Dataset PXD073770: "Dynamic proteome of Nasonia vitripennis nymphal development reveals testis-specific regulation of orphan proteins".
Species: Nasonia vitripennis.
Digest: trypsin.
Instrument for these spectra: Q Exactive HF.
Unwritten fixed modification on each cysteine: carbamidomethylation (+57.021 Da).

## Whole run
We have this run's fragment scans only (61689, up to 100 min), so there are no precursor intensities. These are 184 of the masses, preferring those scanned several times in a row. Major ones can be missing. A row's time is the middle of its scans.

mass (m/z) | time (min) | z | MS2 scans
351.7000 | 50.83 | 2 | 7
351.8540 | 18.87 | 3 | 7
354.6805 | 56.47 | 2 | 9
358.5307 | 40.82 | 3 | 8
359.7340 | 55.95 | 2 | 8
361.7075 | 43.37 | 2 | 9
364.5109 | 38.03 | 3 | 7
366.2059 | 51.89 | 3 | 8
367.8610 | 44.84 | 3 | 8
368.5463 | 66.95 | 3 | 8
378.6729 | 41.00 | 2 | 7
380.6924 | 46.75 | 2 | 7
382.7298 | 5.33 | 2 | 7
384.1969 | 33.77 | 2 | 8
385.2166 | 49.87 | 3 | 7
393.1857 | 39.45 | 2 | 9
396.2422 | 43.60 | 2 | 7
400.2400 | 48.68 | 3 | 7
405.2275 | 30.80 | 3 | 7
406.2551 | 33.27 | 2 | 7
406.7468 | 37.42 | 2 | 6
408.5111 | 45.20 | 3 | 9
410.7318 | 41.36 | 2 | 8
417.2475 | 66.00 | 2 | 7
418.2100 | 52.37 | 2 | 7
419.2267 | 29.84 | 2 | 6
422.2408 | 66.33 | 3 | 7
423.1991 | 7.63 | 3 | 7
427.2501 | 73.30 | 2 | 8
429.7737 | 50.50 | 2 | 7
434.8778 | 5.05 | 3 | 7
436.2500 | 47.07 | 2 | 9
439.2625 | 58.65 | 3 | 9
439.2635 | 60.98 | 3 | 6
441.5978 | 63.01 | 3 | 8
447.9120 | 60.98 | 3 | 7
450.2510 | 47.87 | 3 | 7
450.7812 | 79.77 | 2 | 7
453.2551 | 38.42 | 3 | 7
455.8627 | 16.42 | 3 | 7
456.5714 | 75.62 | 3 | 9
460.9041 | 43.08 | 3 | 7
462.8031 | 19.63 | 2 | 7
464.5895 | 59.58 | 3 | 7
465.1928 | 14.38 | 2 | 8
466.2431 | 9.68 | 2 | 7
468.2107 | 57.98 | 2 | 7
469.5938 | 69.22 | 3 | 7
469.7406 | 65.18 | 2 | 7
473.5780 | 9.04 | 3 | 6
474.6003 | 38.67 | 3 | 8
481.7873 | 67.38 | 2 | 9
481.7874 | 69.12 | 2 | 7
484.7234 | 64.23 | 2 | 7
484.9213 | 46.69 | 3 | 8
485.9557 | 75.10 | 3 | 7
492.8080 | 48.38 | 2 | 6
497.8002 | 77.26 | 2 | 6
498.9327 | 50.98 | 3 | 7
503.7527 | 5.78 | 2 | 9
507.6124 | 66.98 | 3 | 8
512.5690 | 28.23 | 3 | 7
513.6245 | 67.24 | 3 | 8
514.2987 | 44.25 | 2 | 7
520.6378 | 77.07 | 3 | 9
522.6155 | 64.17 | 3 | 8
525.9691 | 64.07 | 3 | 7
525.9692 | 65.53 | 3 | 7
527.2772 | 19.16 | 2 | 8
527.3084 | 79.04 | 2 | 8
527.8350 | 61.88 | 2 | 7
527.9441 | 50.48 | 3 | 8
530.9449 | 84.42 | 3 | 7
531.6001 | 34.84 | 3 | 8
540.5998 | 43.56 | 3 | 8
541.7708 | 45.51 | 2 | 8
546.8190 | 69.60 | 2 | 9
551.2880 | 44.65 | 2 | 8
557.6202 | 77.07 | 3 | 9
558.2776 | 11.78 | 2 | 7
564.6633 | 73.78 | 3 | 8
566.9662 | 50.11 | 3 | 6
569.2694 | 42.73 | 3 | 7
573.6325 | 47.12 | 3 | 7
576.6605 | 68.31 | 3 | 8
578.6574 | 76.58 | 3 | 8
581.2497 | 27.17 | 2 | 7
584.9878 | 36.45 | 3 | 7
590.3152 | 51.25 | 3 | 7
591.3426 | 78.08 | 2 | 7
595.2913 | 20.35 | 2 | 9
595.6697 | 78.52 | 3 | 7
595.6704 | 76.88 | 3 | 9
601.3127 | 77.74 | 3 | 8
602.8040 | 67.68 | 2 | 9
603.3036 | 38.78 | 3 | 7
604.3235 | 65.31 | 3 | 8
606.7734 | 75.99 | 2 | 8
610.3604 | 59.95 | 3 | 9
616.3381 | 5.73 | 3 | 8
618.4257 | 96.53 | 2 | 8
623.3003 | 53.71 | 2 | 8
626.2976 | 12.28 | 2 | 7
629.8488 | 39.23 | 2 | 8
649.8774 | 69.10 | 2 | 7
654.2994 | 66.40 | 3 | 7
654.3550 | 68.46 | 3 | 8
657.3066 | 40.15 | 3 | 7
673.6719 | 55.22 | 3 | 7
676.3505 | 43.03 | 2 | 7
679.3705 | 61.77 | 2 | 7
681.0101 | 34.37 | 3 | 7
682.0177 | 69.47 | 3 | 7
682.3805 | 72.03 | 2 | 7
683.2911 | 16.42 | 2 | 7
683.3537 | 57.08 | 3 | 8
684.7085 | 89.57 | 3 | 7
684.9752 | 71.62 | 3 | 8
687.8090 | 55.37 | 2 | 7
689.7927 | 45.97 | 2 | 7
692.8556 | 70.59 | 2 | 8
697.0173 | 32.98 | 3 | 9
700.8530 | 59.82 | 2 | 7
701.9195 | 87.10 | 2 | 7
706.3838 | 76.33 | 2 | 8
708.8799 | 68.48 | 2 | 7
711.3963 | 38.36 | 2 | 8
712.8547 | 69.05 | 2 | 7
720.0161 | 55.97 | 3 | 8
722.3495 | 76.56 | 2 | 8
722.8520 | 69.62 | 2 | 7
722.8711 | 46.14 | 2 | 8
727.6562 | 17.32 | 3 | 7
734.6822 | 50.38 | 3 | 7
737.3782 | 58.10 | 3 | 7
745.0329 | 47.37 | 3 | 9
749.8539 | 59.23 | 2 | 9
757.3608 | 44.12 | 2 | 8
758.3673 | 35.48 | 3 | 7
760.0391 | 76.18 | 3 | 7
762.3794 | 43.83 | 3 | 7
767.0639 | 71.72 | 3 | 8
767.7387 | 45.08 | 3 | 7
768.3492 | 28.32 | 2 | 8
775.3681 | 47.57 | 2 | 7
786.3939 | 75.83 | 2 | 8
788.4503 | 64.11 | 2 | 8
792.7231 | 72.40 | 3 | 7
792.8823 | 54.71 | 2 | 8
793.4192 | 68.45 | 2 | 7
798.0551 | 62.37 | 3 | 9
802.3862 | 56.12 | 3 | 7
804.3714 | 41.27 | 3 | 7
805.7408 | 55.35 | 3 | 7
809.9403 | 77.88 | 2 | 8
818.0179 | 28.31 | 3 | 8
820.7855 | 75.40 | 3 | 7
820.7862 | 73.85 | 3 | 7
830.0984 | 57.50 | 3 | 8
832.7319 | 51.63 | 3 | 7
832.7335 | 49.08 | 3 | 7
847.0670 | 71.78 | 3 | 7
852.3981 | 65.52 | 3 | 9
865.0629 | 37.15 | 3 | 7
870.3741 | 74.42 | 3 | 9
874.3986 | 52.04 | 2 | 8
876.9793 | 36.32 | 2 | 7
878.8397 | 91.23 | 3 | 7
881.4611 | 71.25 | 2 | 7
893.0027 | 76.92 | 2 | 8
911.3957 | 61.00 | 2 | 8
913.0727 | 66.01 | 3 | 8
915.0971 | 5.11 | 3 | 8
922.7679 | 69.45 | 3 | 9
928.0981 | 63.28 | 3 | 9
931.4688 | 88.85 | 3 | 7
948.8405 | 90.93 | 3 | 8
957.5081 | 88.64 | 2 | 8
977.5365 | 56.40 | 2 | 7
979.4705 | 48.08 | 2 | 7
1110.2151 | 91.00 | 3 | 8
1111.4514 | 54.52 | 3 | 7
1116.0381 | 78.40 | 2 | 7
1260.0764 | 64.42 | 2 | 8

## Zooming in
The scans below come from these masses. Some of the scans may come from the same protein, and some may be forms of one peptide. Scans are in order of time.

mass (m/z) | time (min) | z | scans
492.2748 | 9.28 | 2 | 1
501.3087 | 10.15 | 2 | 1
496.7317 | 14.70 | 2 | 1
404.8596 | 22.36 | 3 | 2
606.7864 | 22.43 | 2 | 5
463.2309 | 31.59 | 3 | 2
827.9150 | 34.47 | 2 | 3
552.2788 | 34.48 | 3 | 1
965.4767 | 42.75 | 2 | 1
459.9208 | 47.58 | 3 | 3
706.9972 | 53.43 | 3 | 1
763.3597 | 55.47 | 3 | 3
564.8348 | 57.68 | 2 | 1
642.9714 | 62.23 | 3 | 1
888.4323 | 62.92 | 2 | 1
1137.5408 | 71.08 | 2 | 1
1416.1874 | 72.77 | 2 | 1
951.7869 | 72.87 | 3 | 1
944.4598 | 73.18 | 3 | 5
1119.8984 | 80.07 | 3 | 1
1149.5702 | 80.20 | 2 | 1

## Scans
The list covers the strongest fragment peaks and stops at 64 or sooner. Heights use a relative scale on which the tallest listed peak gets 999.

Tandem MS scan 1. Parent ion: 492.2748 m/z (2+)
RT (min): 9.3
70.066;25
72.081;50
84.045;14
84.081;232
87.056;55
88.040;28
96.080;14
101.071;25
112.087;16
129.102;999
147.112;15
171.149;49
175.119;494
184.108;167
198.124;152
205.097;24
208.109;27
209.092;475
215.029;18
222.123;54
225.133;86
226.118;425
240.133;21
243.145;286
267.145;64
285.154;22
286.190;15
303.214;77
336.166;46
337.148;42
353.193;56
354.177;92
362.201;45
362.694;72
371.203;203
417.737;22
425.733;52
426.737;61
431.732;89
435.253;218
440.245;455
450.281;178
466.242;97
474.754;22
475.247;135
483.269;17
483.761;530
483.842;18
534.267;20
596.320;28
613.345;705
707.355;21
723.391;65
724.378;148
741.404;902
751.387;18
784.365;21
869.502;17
Best hit: NKQYFKR
Certainty: secure
Protein: Large ribosomal subunit protein uL18 (A0A7M7GB40)
Interpreted peaks: 84.05: immonium Q-NH3 | 84.08: immonium K-NH3 | 87.06: a1 | 101.07: immonium Q | 112.09: immonium R-NH3 | 175.12: y1 | 225.13: b2-H2O | 226.12: b2-NH3 | 243.15: b2 | 286.19: y2-NH3 | 303.21: y2 | 353.19: b3-H2O | 354.18: b3-NH3 | 362.69: y5-NH3++ | 371.20: b3 | 426.74: y6-NH3++ | 435.25: y6++ | 450.28: y3 | 483.27: parent-H2O++ | 483.76: parent-NH3++ | 534.27: b4 | 596.32: y4-NH3 | 613.35: y4 | 724.38: y5-NH3 | 741.40: y5 | 869.50: y6

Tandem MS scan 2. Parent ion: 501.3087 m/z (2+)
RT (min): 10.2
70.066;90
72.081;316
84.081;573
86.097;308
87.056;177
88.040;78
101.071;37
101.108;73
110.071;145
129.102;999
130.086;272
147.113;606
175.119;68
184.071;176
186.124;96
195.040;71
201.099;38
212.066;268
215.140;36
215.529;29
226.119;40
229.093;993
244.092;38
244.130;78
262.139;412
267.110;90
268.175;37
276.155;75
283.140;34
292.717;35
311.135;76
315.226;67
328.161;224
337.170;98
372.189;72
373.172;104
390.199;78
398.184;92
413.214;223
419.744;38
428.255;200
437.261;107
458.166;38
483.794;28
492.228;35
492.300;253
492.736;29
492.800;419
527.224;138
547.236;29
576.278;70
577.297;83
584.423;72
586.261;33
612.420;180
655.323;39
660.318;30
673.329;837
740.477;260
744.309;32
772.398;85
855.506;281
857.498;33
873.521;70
Best hit: KRLTIQDK
Certainty: secure
Protein: Large ribosomal subunit protein uL18 (A0A7M7GB40)
Interpreted peaks: 84.08: immonium K-NH3 | 86.10: immonium L/I | 88.04: immonium D | 101.07: immonium Q | 101.11: a1 | 129.10: y1-H2O | 130.09: y1-NH3 | 147.11: y1 | 244.13: y2-H2O | 262.14: y2 | 268.18: b2-NH3 | 372.19: y3-H2O | 373.17: y3-NH3 | 390.20: y3 | 419.74: b7-NH3++ | 428.26: b7++ | 437.26: y7++ | 492.30: parent-H2O++ | 492.80: parent-NH3++ | 584.42: a5 | 612.42: b5 | 740.48: b6 | 855.51: b7 | 873.52: y7

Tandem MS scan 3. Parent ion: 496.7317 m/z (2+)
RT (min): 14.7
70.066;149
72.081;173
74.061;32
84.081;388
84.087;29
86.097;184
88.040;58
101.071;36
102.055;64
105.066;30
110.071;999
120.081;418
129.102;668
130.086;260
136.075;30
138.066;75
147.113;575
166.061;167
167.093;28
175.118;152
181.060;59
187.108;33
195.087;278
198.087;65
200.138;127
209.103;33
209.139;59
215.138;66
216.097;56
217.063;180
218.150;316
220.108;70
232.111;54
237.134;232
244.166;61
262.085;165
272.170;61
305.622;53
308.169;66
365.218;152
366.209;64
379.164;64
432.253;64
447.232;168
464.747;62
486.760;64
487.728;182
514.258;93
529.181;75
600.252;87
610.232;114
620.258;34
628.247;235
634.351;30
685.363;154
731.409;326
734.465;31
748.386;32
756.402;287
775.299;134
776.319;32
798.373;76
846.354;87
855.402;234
Best hit: HGSCSVFAK
Certainty: probable
Protein: F-actin-capping protein subunit alpha (100123517, A0A7M7G7P7)
Interpreted peaks: 72.08: immonium V | 84.08: immonium K-NH3 | 110.07: immonium H | 120.08: immonium F | 129.10: y1-H2O | 130.09: y1-NH3 | 147.11: y1 | 167.09: a2 | 187.11: int(SV) | 195.09: b2 | 200.14: y2-H2O | 218.15: y2 | 305.62: b6-H2O++ | 365.22: y3 | 487.73: parent-H2O++ | 529.18: b5 | 600.25: a6 | 628.25: b6 | 798.37: y7 | 846.35: b8 | 855.40: y8

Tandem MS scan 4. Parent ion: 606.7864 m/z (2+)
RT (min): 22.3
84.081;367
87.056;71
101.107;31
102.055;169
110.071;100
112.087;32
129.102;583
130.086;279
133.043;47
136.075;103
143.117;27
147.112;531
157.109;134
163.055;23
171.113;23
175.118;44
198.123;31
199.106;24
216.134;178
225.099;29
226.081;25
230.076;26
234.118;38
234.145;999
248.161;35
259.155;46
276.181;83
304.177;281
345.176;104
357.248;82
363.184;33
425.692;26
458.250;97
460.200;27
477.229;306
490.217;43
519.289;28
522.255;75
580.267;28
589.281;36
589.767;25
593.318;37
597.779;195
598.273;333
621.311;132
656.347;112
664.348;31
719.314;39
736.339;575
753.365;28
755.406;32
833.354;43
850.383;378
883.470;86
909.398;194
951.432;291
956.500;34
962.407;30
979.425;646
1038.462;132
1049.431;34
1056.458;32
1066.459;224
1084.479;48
Best hit: RFPGYDNESK
Certainty: secure
Protein: Large ribosomal subunit protein uL18 (A0A7M7GB40)
Interpreted peaks: 84.08: immonium K-NH3 | 87.06: immonium N | 101.11: immonium K | 102.06: immonium E | 112.09: immonium R-NH3 | 129.10: y1-H2O | 130.09: y1-NH3 | 136.08: immonium Y | 147.11: y1 | 216.13: y2-H2O | 230.08: int(DN) | 234.15: y2 | 276.18: a2 | 304.18: b2 | 345.18: y3-H2O | 363.18: y3 | 425.69: b7++ | 458.25: b4 | 460.20: y4-NH3 | 477.23: y4 | 490.22: b8++ | 593.32: a5 | 597.78: parent-H2O++ | 598.27: parent-NH3++ | 621.31: b5 | 719.31: b6-NH3 | 736.34: b6 | 833.35: b7-NH3 | 850.38: b7 | 909.40: y8 | 951.43: a8 | 962.41: b8-NH3 | 979.43: b8 | 1038.46: y9-H2O | 1049.43: b9-NH3 | 1056.46: y9 | 1066.46: b9

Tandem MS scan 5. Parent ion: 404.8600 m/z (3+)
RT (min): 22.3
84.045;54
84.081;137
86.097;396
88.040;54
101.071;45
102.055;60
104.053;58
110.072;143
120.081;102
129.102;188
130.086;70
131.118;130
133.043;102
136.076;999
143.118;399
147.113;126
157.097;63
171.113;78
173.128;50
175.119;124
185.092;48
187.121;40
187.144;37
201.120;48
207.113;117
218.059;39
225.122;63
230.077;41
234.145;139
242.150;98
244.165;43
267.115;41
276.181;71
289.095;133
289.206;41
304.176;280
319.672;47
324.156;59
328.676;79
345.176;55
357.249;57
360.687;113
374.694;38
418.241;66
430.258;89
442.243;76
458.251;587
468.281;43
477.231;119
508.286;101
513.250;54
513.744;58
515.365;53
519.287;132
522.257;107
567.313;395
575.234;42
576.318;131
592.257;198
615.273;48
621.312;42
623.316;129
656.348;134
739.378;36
The same neutral mass as scan 4, in a different charge state and at about the same time. Shared peaks include scan 4's b2, b4, b5, y1, y2 and y4.
Best hit: RFPGYDNESK
Certainty: secure
Protein: Large ribosomal subunit protein uL18 (A0A7M7GB40)
Interpreted peaks: 84.05: immonium E-H2O | 84.08: immonium K-NH3 | 88.04: immonium D | 102.06: immonium E | 120.08: immonium F | 129.10: y1-H2O | 130.09: y1-NH3 | 136.08: immonium Y | 147.11: y1 | 201.12: b3++ | 234.15: y2 | 276.18: a2 | 304.18: b2 | 345.18: y3-H2O | 430.26: a4 | 458.25: b4 | 477.23: y4 | 575.23: y5-NH3 | 592.26: y5 | 621.31: b5

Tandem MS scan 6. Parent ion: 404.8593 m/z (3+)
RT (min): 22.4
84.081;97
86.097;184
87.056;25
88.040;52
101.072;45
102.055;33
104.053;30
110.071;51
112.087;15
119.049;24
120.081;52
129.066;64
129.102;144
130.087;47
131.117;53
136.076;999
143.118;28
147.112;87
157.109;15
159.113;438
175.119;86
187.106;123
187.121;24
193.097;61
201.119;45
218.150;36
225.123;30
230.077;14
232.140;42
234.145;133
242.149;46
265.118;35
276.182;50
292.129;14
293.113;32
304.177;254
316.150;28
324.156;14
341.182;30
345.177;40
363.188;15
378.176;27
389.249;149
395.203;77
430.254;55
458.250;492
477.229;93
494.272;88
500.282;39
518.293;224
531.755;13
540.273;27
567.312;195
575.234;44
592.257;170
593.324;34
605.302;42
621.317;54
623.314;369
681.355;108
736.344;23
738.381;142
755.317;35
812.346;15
The same precursor as scan 5 and at about the same time. Shared peaks include that scan's b2, b3++, b4, b5, y1, y2, y4 and y5.
Best hit: RFPGYDNESK
Certainty: secure
Protein: Large ribosomal subunit protein uL18 (A0A7M7GB40)
Interpreted peaks: 84.08: immonium K-NH3 | 87.06: immonium N | 88.04: immonium D | 102.06: immonium E | 112.09: immonium R-NH3 | 120.08: immonium F | 129.10: y1-H2O | 130.09: y1-NH3 | 136.08: immonium Y | 147.11: y1 | 201.12: b3++ | 230.08: int(DN) | 234.15: y2 | 276.18: a2 | 304.18: b2 | 345.18: y3-H2O | 363.19: y3 | 430.25: a4 | 458.25: b4 | 477.23: y4 | 575.23: y5-NH3 | 592.26: y5 | 621.32: b5 | 736.34: b6 | 755.32: y6 | 812.35: y7
Likely interfering peptide: SVEVYGR, charge 2, m/z 405.21; its peaks: 175.12: y1 | 187.11: b2 | 232.14: y2 | 316.15: b3 | 395.20: y3 | 494.27: y4 | 623.31: y5

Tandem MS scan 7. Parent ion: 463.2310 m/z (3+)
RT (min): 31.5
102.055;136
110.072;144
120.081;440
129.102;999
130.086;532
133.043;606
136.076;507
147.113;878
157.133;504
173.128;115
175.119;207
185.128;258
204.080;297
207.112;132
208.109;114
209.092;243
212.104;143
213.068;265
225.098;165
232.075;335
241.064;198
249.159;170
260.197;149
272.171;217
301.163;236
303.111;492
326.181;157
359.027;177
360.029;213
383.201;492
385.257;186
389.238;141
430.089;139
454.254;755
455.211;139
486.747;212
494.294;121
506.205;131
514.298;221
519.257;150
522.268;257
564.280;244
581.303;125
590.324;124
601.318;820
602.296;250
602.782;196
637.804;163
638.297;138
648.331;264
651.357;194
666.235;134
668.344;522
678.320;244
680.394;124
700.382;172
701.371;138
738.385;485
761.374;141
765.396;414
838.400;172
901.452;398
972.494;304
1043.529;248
Best hit: IACAAYSHELPR
Certainty: secure
Protein: Large ribosomal subunit protein uL18 (A0A7M7GB40)
Interpreted peaks: 102.06: immonium E | 110.07: immonium H | 133.04: immonium C(cam) | 136.08: immonium Y | 157.13: a2 | 175.12: y1 | 185.13: b2 | 272.17: y2 | 303.11: int(ACA) | 326.18: y5++ | 385.26: y3 | 486.75: y8++ | 514.30: y4 | 522.27: y9++ | 637.80: y11++ | 651.36: y5 | 738.39: y6 | 901.45: y7 | 972.49: y8 | 1043.53: y9

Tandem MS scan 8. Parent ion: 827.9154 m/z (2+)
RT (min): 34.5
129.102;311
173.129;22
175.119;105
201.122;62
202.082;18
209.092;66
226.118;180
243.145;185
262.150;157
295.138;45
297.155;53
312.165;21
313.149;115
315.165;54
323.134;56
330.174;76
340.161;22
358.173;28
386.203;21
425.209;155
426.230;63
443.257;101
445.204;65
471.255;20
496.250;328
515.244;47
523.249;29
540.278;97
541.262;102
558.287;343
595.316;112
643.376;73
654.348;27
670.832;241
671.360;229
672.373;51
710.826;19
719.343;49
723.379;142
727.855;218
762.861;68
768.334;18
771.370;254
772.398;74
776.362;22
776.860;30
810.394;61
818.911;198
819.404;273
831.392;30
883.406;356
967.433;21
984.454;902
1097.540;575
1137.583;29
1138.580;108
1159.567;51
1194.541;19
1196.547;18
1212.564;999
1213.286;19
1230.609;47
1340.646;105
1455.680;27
Best hit: LSNKDITCQVAYSR
Certainty: secure
Protein: Large ribosomal subunit protein uL18 (A0A7M7GB40)
Interpreted peaks: 173.13: a2 | 175.12: y1 | 201.12: b2 | 202.08: int(SN) | 243.15: int(NK) | 262.15: y2 | 297.16: b3-H2O | 312.17: int(SNK-H2O) | 315.17: b3 | 330.17: int(SNK) | 358.17: int(NKD) | 425.21: y3 | 426.23: b4-NH3 | 443.26: b4 | 445.20: int(SNKD) | 471.26: int(NKDI) | 496.25: y4 | 540.28: b5-H2O | 541.26: b5-NH3 | 558.29: b5 | 595.32: y5 | 654.35: b6-NH3 | 670.83: y11++ | 719.34: y12-NH3++ | 723.38: y6 | 727.86: y12++ | 762.86: y13-NH3++ | 771.37: y13++ | 818.91: parent-H2O++ | 819.40: parent-NH3++ | 883.41: y7 | 967.43: y8-NH3 | 984.45: y8 | 1097.54: y9 | 1159.57: b10 | 1194.54: y10-H2O | 1212.56: y10 | 1230.61: b11 | 1340.65: y11

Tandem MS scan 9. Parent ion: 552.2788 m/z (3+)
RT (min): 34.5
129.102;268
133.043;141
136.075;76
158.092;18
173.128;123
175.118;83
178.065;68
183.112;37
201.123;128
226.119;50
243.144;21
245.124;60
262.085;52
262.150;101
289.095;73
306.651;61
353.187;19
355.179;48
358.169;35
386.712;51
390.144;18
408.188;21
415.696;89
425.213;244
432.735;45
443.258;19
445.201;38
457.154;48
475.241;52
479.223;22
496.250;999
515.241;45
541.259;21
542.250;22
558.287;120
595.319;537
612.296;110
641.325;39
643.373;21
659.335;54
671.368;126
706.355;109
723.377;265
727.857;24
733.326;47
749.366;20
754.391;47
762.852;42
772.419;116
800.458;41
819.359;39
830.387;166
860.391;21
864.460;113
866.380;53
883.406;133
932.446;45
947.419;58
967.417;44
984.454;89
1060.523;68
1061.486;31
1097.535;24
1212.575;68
Same neutral mass as scan 8, at another charge and at about the same time. Shared peaks include scan 8's y4, y5, y6, y7, y8, y9, y10 and y12++.
Best hit: LSNKDITCQVAYSR
Certainty: secure
Protein: Large ribosomal subunit protein uL18 (A0A7M7GB40)
Interpreted peaks: 133.04: immonium C(cam) | 136.08: immonium Y | 158.09: y1-NH3 | 173.13: a2 | 175.12: y1 | 183.11: b2-H2O | 201.12: b2 | 243.14: int(NK) | 245.12: y2-NH3 | 262.09: int(TC) | 262.15: y2 | 289.10: int(CQ) | 353.19: y6-H2O++ | 358.17: int(NKD) | 386.71: b7++ | 390.14: int(TCQ) | 408.19: y3-NH3 | 425.21: y3 | 443.26: b4 | 445.20: int(SNKD) | 479.22: y4-NH3 | 496.25: y4 | 541.26: b5-NH3 | 558.29: b5 | 595.32: y5 | 643.37: a6 | 671.37: b6 | 706.36: y6-NH3 | 723.38: y6 | 727.86: y12++ | 762.85: y13-NH3++ | 772.42: b7 | 866.38: y7-NH3 | 883.41: y7 | 932.45: b8 | 967.42: y8-NH3 | 984.45: y8 | 1097.54: y9 | 1212.58: y10

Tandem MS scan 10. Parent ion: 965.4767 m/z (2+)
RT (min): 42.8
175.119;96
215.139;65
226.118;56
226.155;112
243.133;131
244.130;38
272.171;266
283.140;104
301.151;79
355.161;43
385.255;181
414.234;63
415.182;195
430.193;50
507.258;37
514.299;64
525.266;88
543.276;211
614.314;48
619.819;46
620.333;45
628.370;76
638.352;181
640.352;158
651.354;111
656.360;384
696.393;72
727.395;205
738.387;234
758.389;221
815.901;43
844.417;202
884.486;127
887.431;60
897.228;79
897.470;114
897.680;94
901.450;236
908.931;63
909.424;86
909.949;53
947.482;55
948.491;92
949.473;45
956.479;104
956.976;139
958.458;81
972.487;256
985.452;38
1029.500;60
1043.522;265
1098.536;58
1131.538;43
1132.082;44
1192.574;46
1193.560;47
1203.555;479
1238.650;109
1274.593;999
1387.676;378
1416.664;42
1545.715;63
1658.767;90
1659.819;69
Compared with scan 7, the neutral mass is about 542.27 Da heavier. The peaks in common include scan 7's y2, y3, y4, y5, y6, y7, y8 and y9. Shifted by that mass, divided by the ion's charge: scan 7's b2 to 727.40 (b7 here), y11++ to 908.93 (y16++ here).
Best hit: IEGDKIACAAYSHELPR
Certainty: secure
Protein: Large ribosomal subunit protein uL18 (A0A7M7GB40)
Interpreted peaks: 175.12: y1 | 215.14: a2 | 243.13: b2 | 244.13: int(DK) | 272.17: y2 | 301.15: int(GDK) | 385.26: y3 | 414.23: int(GDKI) | 415.18: b4 | 430.19: int(EGDK) | 514.30: y4 | 525.27: b5-H2O | 543.28: b5 | 638.35: b6-H2O | 651.35: y5 | 656.36: b6 | 727.40: b7 | 738.39: y6 | 758.39: y13++ | 815.90: y14++ | 844.42: y15++ | 887.43: b8 | 901.45: y7 | 908.93: y16++ | 956.48: parent-H2O++ | 956.98: parent-H2O++ M+1 | 958.46: b9 | 972.49: y8 | 1029.50: b10 | 1043.52: y9 | 1192.57: b11 | 1203.56: y10 | 1274.59: y11 | 1387.68: y12 | 1416.66: b13 | 1658.77: b15

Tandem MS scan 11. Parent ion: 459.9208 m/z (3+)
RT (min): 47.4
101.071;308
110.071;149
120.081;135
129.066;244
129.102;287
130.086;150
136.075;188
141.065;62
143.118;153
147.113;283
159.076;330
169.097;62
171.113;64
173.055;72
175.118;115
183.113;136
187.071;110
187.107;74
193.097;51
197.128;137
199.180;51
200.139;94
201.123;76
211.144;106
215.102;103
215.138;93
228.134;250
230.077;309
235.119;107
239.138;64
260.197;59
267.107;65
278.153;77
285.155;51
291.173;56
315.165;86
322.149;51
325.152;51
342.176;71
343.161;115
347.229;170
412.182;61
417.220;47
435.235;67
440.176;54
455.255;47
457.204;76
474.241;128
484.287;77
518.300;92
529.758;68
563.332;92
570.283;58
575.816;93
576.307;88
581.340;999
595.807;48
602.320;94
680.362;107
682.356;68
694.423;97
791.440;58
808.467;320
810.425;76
Best hit: GAVDGGLNIPHSLK
Certainty: secure
Protein: Large ribosomal subunit protein uL18 (A0A7M7GB40)
Interpreted peaks: 101.07: a2 | 110.07: immonium H | 129.07: b2 | 129.10: y1-H2O | 130.09: y1-NH3 | 143.12: int(AV-CO) | 147.11: y1 | 171.11: int(AV) | 173.06: int(DG) | 183.11: int(SL-H2O) | 187.11: int(VD-CO) | 200.14: a3 | 201.12: int(SL) | 211.14: int(IP) | 215.10: int(VD) | 228.13: b3 | 230.08: int(DGG) | 235.12: int(PH) | 260.20: y2 | 285.16: int(GLN) | 291.17: y5++ | 315.17: a4 | 322.15: int(PHS) | 325.15: b4-H2O | 342.18: int(GGLN) | 343.16: b4 | 347.23: y3 | 435.24: int(IPHS) | 457.20: b6 | 484.29: y4 | 518.30: y10++ | 563.33: y5-H2O | 570.28: b7 | 575.82: y11++ | 581.34: y5 | 694.42: y6 | 791.44: y7-NH3 | 808.47: y7

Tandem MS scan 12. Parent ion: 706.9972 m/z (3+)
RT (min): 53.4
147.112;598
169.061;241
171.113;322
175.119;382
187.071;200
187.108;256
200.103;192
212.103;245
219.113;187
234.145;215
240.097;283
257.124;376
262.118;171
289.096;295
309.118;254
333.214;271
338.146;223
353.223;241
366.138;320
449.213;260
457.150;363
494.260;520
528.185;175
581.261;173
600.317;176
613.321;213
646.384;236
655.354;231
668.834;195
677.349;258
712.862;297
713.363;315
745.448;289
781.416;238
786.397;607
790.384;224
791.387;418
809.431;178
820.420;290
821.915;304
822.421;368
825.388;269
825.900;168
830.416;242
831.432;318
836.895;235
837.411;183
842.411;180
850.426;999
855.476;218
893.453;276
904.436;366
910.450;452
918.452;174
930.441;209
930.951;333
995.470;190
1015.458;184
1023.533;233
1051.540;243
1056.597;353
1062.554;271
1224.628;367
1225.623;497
Best hit: EGACGAFAQYNKDQLMSVK via the M+2 peak
Certainty: secure
Protein: F-actin-capping protein subunit alpha (100123517, A0A7M7G7P7)
Interpreted peaks: 147.11: y1 | 169.06: b2-H2O | 187.07: b2 | 240.10: b3-H2O | 289.10: int(GAC) | 333.21: y3 | 457.15: b5-H2O | 528.19: b6-H2O | 613.32: y10++ | 668.83: y11-NH3++ | 677.35: y11++ | 712.86: y12++ | 713.36: y12++ M+1 | 786.40: y13++ | 820.42: y7 | 821.92: y14++ | 822.42: y14++ M+1 | 850.43: y15++ | 930.44: y16++ | 1062.55: y9 | 1225.62: y10

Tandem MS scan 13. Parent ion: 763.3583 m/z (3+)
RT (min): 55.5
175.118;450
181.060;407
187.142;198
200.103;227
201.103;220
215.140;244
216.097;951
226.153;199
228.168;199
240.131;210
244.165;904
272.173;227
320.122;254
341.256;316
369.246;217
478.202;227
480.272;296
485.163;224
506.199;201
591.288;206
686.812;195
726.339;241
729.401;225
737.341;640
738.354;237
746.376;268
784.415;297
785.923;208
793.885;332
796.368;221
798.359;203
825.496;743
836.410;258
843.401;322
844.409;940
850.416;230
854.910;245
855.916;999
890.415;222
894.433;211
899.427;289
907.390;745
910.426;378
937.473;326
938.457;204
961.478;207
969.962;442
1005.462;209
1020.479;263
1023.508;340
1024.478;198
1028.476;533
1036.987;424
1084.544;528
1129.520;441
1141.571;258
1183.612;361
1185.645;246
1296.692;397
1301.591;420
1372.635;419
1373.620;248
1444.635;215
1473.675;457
Best hit: SQGDNVTLTACIEDHQFQPK
Certainty: secure
Protein: F-actin-capping protein subunit alpha (100123517, A0A7M7G7P7)
Interpreted peaks: 216.10: b2 | 226.15: y2-H2O | 244.17: y2 | 485.16: b5-NH3 | 686.81: y11++ | 737.34: y12++ | 784.42: y6 | 793.89: y13++ | 798.36: b8-NH3 | 844.41: y14++ | 899.43: y7 | 1028.48: y8 | 1036.99: y18++ | 1141.57: y9 | 1301.59: y10 | 1372.64: y11 | 1473.68: y12

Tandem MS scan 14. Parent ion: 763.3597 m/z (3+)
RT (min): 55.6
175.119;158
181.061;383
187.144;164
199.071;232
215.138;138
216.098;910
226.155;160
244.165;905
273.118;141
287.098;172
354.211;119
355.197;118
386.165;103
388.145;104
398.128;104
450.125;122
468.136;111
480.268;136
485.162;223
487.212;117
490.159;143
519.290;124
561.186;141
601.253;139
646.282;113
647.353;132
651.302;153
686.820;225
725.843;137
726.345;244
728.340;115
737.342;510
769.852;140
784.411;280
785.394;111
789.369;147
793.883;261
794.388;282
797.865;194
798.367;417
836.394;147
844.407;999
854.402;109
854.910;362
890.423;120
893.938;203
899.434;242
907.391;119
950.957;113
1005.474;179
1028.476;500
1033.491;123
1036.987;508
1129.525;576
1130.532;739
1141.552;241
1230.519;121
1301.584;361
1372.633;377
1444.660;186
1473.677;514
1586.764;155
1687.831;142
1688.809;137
Same precursor as scan 13 and at about the same time. Recurring here: that scan's y10, y11, y11++, y12, y12++, y13++, y14++ and y18++.
Best hit: SQGDNVTLTACIEDHQFQPK
Certainty: secure
Protein: F-actin-capping protein subunit alpha (100123517, A0A7M7G7P7)
Interpreted peaks: 187.14: int(TL-CO) | 199.07: b2-NH3 | 215.14: int(TL) | 216.10: b2 | 226.16: y2-H2O | 244.17: y2 | 273.12: b3 | 287.10: int(GDN) | 354.21: y3-H2O | 355.20: y3-NH3 | 386.17: int(GDNV) | 388.15: b4 | 485.16: b5-NH3 | 519.29: y4 | 601.25: b6 | 647.35: y5 | 651.30: y10++ | 686.82: y11++ | 728.34: y12-H2O++ | 737.34: y12++ | 784.41: y6 | 793.88: y13++ | 794.39: y13++ M+1 | 798.37: b8-NH3 | 844.41: y14++ | 893.94: y15++ | 899.43: y7 | 950.96: y16++ | 1028.48: y8 | 1036.99: y18++ | 1141.55: y9 | 1301.58: y10 | 1372.63: y11 | 1473.68: y12 | 1586.76: y13 | 1687.83: y14

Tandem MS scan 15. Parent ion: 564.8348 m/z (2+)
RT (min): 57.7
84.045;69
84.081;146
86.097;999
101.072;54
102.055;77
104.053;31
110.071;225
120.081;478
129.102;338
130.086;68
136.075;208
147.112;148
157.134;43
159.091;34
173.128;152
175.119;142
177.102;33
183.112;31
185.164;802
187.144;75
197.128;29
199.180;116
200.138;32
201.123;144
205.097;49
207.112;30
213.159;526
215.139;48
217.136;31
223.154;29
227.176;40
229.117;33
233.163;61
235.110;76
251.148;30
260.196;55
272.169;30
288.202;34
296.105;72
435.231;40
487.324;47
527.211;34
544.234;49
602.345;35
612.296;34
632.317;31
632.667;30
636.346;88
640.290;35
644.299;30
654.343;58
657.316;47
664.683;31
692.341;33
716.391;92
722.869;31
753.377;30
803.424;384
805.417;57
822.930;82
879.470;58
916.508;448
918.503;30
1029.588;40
Best hit: VLLSNDNLLK
Certainty: secure
Protein: F-actin-capping protein subunit alpha (100123517, A0A7M7G7P7)
Interpreted peaks: 84.08: immonium K-NH3 | 86.10: immonium L/I | 129.10: y1-H2O | 130.09: y1-NH3 | 147.11: y1 | 173.13: int(LS-CO) | 183.11: int(LS-H2O) | 185.16: a2 | 199.18: int(LL-CO) | 201.12: int(LS) | 213.16: b2 | 227.18: int(LL) | 260.20: y2 | 487.32: y4 | 602.35: y5 | 716.39: y6 | 803.42: y7 | 916.51: y8 | 1029.59: y9

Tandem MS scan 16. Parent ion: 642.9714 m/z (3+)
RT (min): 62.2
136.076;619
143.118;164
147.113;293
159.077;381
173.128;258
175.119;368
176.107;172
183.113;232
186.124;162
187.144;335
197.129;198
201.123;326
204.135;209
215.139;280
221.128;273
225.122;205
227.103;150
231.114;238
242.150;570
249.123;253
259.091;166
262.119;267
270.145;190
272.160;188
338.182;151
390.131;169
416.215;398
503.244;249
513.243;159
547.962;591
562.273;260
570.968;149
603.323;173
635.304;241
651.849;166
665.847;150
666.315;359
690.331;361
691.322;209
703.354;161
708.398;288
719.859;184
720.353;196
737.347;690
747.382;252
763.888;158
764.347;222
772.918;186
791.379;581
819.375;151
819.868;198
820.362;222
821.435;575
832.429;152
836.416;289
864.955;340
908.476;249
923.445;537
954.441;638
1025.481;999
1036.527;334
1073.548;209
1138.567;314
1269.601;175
Best hit: SALQEEMIAYTQSHYR
Certainty: secure
Protein: F-actin-capping protein subunit alpha (100123517, A0A7M7G7P7)
Interpreted peaks: 136.08: immonium Y | 159.08: b2 | 175.12: y1 | 272.16: b3 | 338.18: y2 | 390.13: int(EEM) | 513.24: y8++ | 562.27: y4 | 635.30: y10++ | 690.33: y5 | 764.35: y12++ | 791.38: y6 | 819.38: y13-H2O++ | 819.87: y13-NH3++ | 954.44: y7 | 1025.48: y8 | 1138.57: y9 | 1269.60: y10
Likely interfering peptide: FTLSVAYSPDGK, charge 2, m/z 642.83; its peaks: 147.11: y1 | 204.14: y2 | 249.12: b2 | 416.22: y4 | 503.24: y5 | 737.35: y7 | 836.42: y8 | 923.45: y9 | 1036.53: y10

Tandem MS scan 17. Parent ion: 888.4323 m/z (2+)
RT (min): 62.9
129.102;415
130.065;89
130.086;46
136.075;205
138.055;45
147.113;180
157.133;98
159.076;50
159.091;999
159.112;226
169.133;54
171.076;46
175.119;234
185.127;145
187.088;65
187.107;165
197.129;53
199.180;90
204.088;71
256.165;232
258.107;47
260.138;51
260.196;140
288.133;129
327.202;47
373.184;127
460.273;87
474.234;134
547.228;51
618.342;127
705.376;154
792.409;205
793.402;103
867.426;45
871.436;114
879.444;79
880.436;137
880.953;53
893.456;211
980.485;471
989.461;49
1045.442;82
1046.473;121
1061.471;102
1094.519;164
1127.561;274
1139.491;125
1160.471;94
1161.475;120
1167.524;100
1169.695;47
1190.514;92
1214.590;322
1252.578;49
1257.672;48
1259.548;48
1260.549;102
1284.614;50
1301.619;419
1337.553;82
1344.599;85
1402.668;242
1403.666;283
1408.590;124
Best hit: SVWTSSFSTSSGTAELK via the M+1 peak
Certainty: secure
Protein: F-actin-capping protein subunit alpha (100123517, A0A7M7G7P7)
Interpreted peaks: 129.10: y1-H2O | 130.09: y1-NH3 | 147.11: y1 | 159.08: int(GT) | 159.09: immonium W | 159.11: a2 | 187.11: b2 | 260.14: int(WT-CO) | 260.20: y2 | 288.13: int(WT) | 373.18: b3 | 460.27: y4 | 474.23: b4 | 618.34: y6 | 705.38: y7 | 792.41: y8 | 893.46: y9 | 980.49: y10 | 1127.56: y11 | 1139.49: b11-H2O | 1214.59: y12 | 1301.62: y13 | 1402.67: y14 | 1403.67: y14 M+1

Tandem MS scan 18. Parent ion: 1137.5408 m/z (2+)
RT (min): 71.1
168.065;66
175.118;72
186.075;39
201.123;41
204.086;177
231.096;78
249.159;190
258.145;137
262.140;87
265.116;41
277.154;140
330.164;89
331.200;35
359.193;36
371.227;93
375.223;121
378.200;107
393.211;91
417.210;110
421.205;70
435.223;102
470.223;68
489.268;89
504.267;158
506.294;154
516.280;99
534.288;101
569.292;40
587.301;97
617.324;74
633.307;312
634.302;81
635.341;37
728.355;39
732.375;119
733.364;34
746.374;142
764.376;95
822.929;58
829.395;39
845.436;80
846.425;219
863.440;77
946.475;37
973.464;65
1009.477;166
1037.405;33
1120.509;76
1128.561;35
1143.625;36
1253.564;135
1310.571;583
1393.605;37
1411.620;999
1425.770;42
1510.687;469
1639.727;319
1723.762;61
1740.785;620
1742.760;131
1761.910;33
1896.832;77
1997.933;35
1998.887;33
Best hit: LYTGVTEVTGDEYNVEELDK
Certainty: secure
Protein: Large ribosomal subunit protein uL18 (A0A7M7GB40)
Interpreted peaks: 201.12: int(VT) | 231.10: int(TE) | 249.16: a2 | 258.15: int(TGV) | 262.14: y2 | 265.12: int(YT) | 277.15: b2 | 330.16: int(VTE) | 359.19: int(TGVT) | 375.22: y3 | 378.20: b3 | 417.21: b4-H2O | 421.21: int(YTGV) | 435.22: b4 | 504.27: y4 | 506.29: a5 | 516.28: b5-H2O | 534.29: b5 | 617.32: b6-H2O | 633.31: y5 | 635.34: b6 | 732.38: y6 | 746.37: b7-H2O | 764.38: b7 | 829.40: y7-NH3 | 845.44: b8-H2O | 846.43: y7 | 863.44: b8 | 946.48: b9-H2O | 1009.48: y8 | 1120.51: y9-H2O | 1253.56: y10 | 1310.57: y11 | 1393.61: y12-H2O | 1411.62: y12 | 1510.69: y13 | 1639.73: y14 | 1723.76: y15-NH3 | 1740.79: y15 | 1997.93: y18

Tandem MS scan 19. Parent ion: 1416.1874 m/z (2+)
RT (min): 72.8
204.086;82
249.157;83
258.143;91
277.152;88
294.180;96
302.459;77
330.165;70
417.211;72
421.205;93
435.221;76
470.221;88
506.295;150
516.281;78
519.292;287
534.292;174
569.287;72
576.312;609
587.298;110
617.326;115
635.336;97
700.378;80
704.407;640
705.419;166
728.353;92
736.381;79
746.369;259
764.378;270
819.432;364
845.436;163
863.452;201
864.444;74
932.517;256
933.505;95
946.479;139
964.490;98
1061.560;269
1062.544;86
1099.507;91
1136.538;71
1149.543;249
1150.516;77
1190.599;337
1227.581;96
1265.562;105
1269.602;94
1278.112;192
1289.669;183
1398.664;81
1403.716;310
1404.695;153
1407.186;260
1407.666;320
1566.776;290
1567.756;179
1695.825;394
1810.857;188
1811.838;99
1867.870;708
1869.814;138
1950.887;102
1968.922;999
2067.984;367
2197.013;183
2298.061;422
Compared with scan 18, the neutral mass is about 557.29 Da heavier. Shared peaks include that scan's b2, b4, b5, b6, b7 and b8. Moved by the same mass: scan 18's y2 to 819.43 (y8 here), y3 to 932.52 (y9 here), y4 to 1061.56 (y10 here), y5 to 1190.60 (y11 here), y6 to 1289.67 (y12 here).
Best hit: LYTGVTEVTGDEYNVEELDKGPGAFK
Certainty: secure
Protein: Large ribosomal subunit protein uL18 (A0A7M7GB40)
Interpreted peaks: 249.16: a2 | 258.14: int(TGV) | 277.15: b2 | 294.18: y2 | 330.17: int(VTE) | 417.21: b4-H2O | 421.21: int(YTGV) | 435.22: b4 | 506.30: a5 | 516.28: b5-H2O | 519.29: y5 | 534.29: b5 | 576.31: y6 | 617.33: b6-H2O | 635.34: b6 | 704.41: y7 | 736.38: a7 | 746.37: b7-H2O | 764.38: b7 | 819.43: y8 | 845.44: b8-H2O | 863.45: b8 | 932.52: y9 | 946.48: b9-H2O | 964.49: b9 | 1061.56: y10 | 1136.54: b11 | 1149.54: y21++ | 1190.60: y11 | 1227.58: y23++ | 1269.60: b24++ | 1278.11: y24++ | 1289.67: y12 | 1403.72: y13 | 1407.19: parent-H2O++ | 1407.67: parent-NH3++ | 1566.78: y14 | 1695.83: y15 | 1810.86: y16 | 1867.87: y17 | 1950.89: y18-H2O | 1968.92: y18 | 2067.98: y19 | 2197.01: y20 | 2298.06: y21

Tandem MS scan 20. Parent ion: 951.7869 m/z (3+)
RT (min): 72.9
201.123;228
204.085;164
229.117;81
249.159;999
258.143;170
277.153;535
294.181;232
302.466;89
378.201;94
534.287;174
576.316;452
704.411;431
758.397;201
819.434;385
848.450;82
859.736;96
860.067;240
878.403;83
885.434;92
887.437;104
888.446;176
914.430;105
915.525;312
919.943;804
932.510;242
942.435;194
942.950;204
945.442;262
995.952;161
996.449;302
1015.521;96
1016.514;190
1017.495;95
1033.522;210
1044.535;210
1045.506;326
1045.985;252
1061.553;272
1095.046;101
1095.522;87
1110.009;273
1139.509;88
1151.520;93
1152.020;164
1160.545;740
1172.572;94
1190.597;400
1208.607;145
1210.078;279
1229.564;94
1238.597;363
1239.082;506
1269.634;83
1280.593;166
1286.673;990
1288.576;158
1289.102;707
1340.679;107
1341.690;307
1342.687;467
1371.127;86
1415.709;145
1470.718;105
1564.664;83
Relative to scan 19, this peptide measures about 21.98 Da heavier. Recurring here: that scan's b5, y2, y6, y7, y8, y9, y10 and y11. Shifted by that mass, divided by the ion's charge: that scan's b24++ to 1280.59, y21++ to 1160.55, y23++ to 1238.60, y24++ to 1289.10.
Best hit: LYTGVTEVTGDEYNVEELDKGPGAFK with a sodium ion in place of a proton (+21.982 Da); the site is not settled
Certainty: probable
Protein: Large ribosomal subunit protein uL18 (A0A7M7GB40)
Interpreted peaks: 201.12: int(VT) | 229.12: int(EV) | 249.16: a2 | 258.14: int(TGV) | 277.15: b2 | 294.18: y2 | 378.20: b3 | 534.29: b5 | 576.32: y6 | 704.41: y7 | 819.43: y8 | 859.74: y24+++ | 860.07: y24+++ M+1 | 932.51: y9 | 945.44: y17++ | 995.95: y18++ | 996.45: y18++ M+1 | 1044.54: y10-NH3 | 1045.51: y19++ | 1061.55: y10 | 1110.01: y20++ | 1139.51: b20++ | 1151.52: y21-H2O++ | 1152.02: y21-NH3++ | 1160.55: y21++ | 1172.57: y11-H2O | 1190.60: y11 | 1210.08: y22++ | 1229.56: y23-H2O++ | 1238.60: y23++ | 1280.59: b24++ | 1289.10: y24++ | 1564.66: b14

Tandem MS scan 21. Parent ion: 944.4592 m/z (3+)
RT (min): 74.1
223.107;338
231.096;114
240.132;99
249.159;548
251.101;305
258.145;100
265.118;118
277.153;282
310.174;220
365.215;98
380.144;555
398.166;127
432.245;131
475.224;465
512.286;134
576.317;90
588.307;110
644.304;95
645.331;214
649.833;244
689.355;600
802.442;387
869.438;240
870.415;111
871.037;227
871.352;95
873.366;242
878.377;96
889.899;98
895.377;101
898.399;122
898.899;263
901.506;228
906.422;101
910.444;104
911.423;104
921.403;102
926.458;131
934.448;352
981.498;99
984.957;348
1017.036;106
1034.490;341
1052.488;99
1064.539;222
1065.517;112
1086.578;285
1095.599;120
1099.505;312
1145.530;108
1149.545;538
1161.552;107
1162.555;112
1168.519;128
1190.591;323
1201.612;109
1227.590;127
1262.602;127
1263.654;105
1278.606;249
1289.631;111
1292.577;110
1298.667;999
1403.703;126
Same neutral mass as scan 19, in a different charge state. Recurring here: that scan's b2, y6, y11, y13, y21++ and y23++.
Best hit: LYTGVTEVTGDEYNVEELDKGPGAFK
Certainty: probable
Protein: Large ribosomal subunit protein uL18 (A0A7M7GB40)
Interpreted peaks: 240.13: int(TGV-H2O) | 249.16: a2 | 258.15: int(TGV) | 277.15: b2 | 365.22: y3 | 576.32: y6 | 645.33: y12++ | 934.45: y17++ | 984.96: y18++ | 1034.49: y19++ | 1149.55: y21++ | 1190.59: y11 | 1227.59: y23++ | 1403.70: y13

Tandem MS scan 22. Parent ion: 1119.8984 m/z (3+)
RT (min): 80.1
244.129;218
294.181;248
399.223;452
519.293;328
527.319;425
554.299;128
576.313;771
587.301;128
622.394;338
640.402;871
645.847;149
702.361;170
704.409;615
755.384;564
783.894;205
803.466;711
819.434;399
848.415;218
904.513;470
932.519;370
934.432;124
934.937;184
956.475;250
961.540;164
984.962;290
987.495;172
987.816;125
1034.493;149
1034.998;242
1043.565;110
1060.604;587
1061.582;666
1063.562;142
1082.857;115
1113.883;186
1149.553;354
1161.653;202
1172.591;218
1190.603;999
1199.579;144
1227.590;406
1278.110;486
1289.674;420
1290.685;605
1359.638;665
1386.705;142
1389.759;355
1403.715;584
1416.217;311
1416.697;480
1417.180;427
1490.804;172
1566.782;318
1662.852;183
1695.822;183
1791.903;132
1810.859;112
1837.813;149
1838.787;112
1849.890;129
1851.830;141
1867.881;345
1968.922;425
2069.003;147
Compared with scan 19, this peptide measures about 526.31 Da heavier. Shared peaks include that scan's y14, y15, y16, y17, y18, y21++, y23++ and y24++. Moved by the same mass: scan 19's b2 to 803.47 (b7 here), b4 to 961.54 (b9 here), b5 to 1060.60 (b10 here), b6 to 1161.65 (b11 here), b7 to 1290.69 (b12 here).
Best hit: LGLDKLYTGVTEVTGDEYNVEELDKGPGAFK
Certainty: secure
Protein: Large ribosomal subunit protein uL18 (A0A7M7GB40)
Interpreted peaks: 244.13: int(DK) | 294.18: y2 | 399.22: b4 | 519.29: y5 | 527.32: b5 | 576.31: y6 | 622.39: b6-H2O | 640.40: b6 | 645.85: b12++ | 702.36: y13++ | 704.41: y7 | 783.89: y14++ | 803.47: b7 | 819.43: y8 | 848.42: y15++ | 904.51: b8 | 932.52: y9 | 934.43: y17++ | 934.94: y17++ M+1 | 961.54: b9 | 984.96: y18++ | 1034.49: y19++ | 1035.00: b19++ | 1043.57: b10-NH3 | 1060.60: b10 | 1113.88: parent-H2O+++ | 1149.55: y21++ | 1161.65: b11 | 1172.59: y11-H2O | 1190.60: y11 | 1227.59: y23++ | 1278.11: y24++ | 1289.67: y12 | 1290.69: b12 | 1359.64: y25++ | 1386.71: y13-NH3 | 1389.76: b13 | 1403.72: y13 | 1490.80: b14 | 1566.78: y14 | 1662.85: b16 | 1695.82: y15 | 1791.90: b17 | 1810.86: y16 | 1867.88: y17 | 1968.92: y18 | 2069.00: b19

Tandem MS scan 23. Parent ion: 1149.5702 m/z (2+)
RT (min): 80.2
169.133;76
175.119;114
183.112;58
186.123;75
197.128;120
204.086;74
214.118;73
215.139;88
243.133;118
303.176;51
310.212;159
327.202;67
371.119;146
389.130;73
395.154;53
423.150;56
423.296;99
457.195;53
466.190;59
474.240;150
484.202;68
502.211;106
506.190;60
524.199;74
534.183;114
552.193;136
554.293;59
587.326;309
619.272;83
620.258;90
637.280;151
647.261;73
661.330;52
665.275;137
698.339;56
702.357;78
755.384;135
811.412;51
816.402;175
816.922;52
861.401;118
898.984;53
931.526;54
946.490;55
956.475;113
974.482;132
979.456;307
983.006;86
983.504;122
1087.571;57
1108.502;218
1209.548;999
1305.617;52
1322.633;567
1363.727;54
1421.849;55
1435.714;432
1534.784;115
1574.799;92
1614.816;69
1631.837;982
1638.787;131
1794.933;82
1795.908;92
Best hit: IEGSDYPVLITEYNDLGNQR via the M+2 peak
Certainty: secure
Protein: F-actin-capping protein subunit alpha (100123517, A0A7M7G7P7)
Interpreted peaks: 169.13: int(PV-CO) | 175.12: y1 | 197.13: int(PV) | 215.14: a2 | 243.13: b2 | 303.18: y2 | 310.21: int(PVL) | 389.13: int(EGSD) | 423.15: int(GSDY) | 423.30: int(PVLI) | 474.24: y4 | 484.20: b5-H2O | 502.21: b5 | 587.33: y5 | 637.28: a6 | 647.26: b6-H2O | 665.28: b6 | 702.36: y6 | 816.40: y7 | 861.40: b8 | 946.49: a9 | 956.48: b9-H2O | 974.48: b9 | 979.46: y8 | 1087.57: b10 | 1108.50: y9 | 1209.55: y10 | 1305.62: y11-NH3 | 1322.63: y11 | 1435.71: y12 | 1534.78: y13 | 1614.82: y14-NH3 | 1631.84: y14

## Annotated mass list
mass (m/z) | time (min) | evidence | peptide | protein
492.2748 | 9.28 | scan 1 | NKQYFKR | Large ribosomal subunit protein uL18 (A0A7M7GB40)
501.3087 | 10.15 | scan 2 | KRLTIQDK | Large ribosomal subunit protein uL18 (A0A7M7GB40)
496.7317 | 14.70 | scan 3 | HGSCSVFAK | F-actin-capping protein subunit alpha (A0A7M7G7P7)
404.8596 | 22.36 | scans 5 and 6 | RFPGYDNESK | Large ribosomal subunit protein uL18 (A0A7M7GB40)
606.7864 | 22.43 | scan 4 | RFPGYDNESK | Large ribosomal subunit protein uL18 (A0A7M7GB40)
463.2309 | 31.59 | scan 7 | IACAAYSHELPR | Large ribosomal subunit protein uL18 (A0A7M7GB40)
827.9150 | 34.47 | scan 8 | LSNKDITCQVAYSR | Large ribosomal subunit protein uL18 (A0A7M7GB40)
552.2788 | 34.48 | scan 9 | LSNKDITCQVAYSR | Large ribosomal subunit protein uL18 (A0A7M7GB40)
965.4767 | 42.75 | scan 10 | IEGDKIACAAYSHELPR | Large ribosomal subunit protein uL18 (A0A7M7GB40)
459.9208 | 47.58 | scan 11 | GAVDGGLNIPHSLK | Large ribosomal subunit protein uL18 (A0A7M7GB40)
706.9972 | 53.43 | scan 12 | EGACGAFAQYNKDQLMSVK via the M+2 peak | F-actin-capping protein subunit alpha (A0A7M7G7P7)
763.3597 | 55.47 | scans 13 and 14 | SQGDNVTLTACIEDHQFQPK | F-actin-capping protein subunit alpha (A0A7M7G7P7)
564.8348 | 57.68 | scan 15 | VLLSNDNLLK | F-actin-capping protein subunit alpha (A0A7M7G7P7)
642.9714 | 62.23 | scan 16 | SALQEEMIAYTQSHYR | F-actin-capping protein subunit alpha (A0A7M7G7P7)
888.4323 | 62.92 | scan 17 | SVWTSSFSTSSGTAELK via the M+1 peak | F-actin-capping protein subunit alpha (A0A7M7G7P7)
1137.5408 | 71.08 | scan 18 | LYTGVTEVTGDEYNVEELDK | Large ribosomal subunit protein uL18 (A0A7M7GB40)
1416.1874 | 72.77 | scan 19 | LYTGVTEVTGDEYNVEELDKGPGAFK | Large ribosomal subunit protein uL18 (A0A7M7GB40)
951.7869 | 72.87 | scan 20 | LYTGVTEVTGDEYNVEELDKGPGAFK, carrying a sodium ion in place of a proton (+21.982 Da) at an undetermined site | Large ribosomal subunit protein uL18 (A0A7M7GB40)
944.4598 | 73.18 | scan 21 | LYTGVTEVTGDEYNVEELDKGPGAFK | Large ribosomal subunit protein uL18 (A0A7M7GB40)
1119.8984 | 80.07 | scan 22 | LGLDKLYTGVTEVTGDEYNVEELDKGPGAFK | Large ribosomal subunit protein uL18 (A0A7M7GB40)
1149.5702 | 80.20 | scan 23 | IEGSDYPVLITEYNDLGNQR via the M+2 peak | F-actin-capping protein subunit alpha (A0A7M7G7P7)

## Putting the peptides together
- Scans 1, 2, 4, 5, 6, 7, 8, 9, 10, 11, 18, 19, 20, 21 and 22: 10 peptides of Large ribosomal subunit protein uL18 (A0A7M7GB40). These scans cover residues 9-15, 34-41, 55-85, 113-143 and 165-188 of its 297 residues.
- Scans 3, 12, 13, 14, 15, 16, 17 and 23: 7 peptides of F-actin-capping protein subunit alpha (100123517, A0A7M7G7P7). These scans cover residues 39-87, 123-167 and 176-192 of its 289 residues.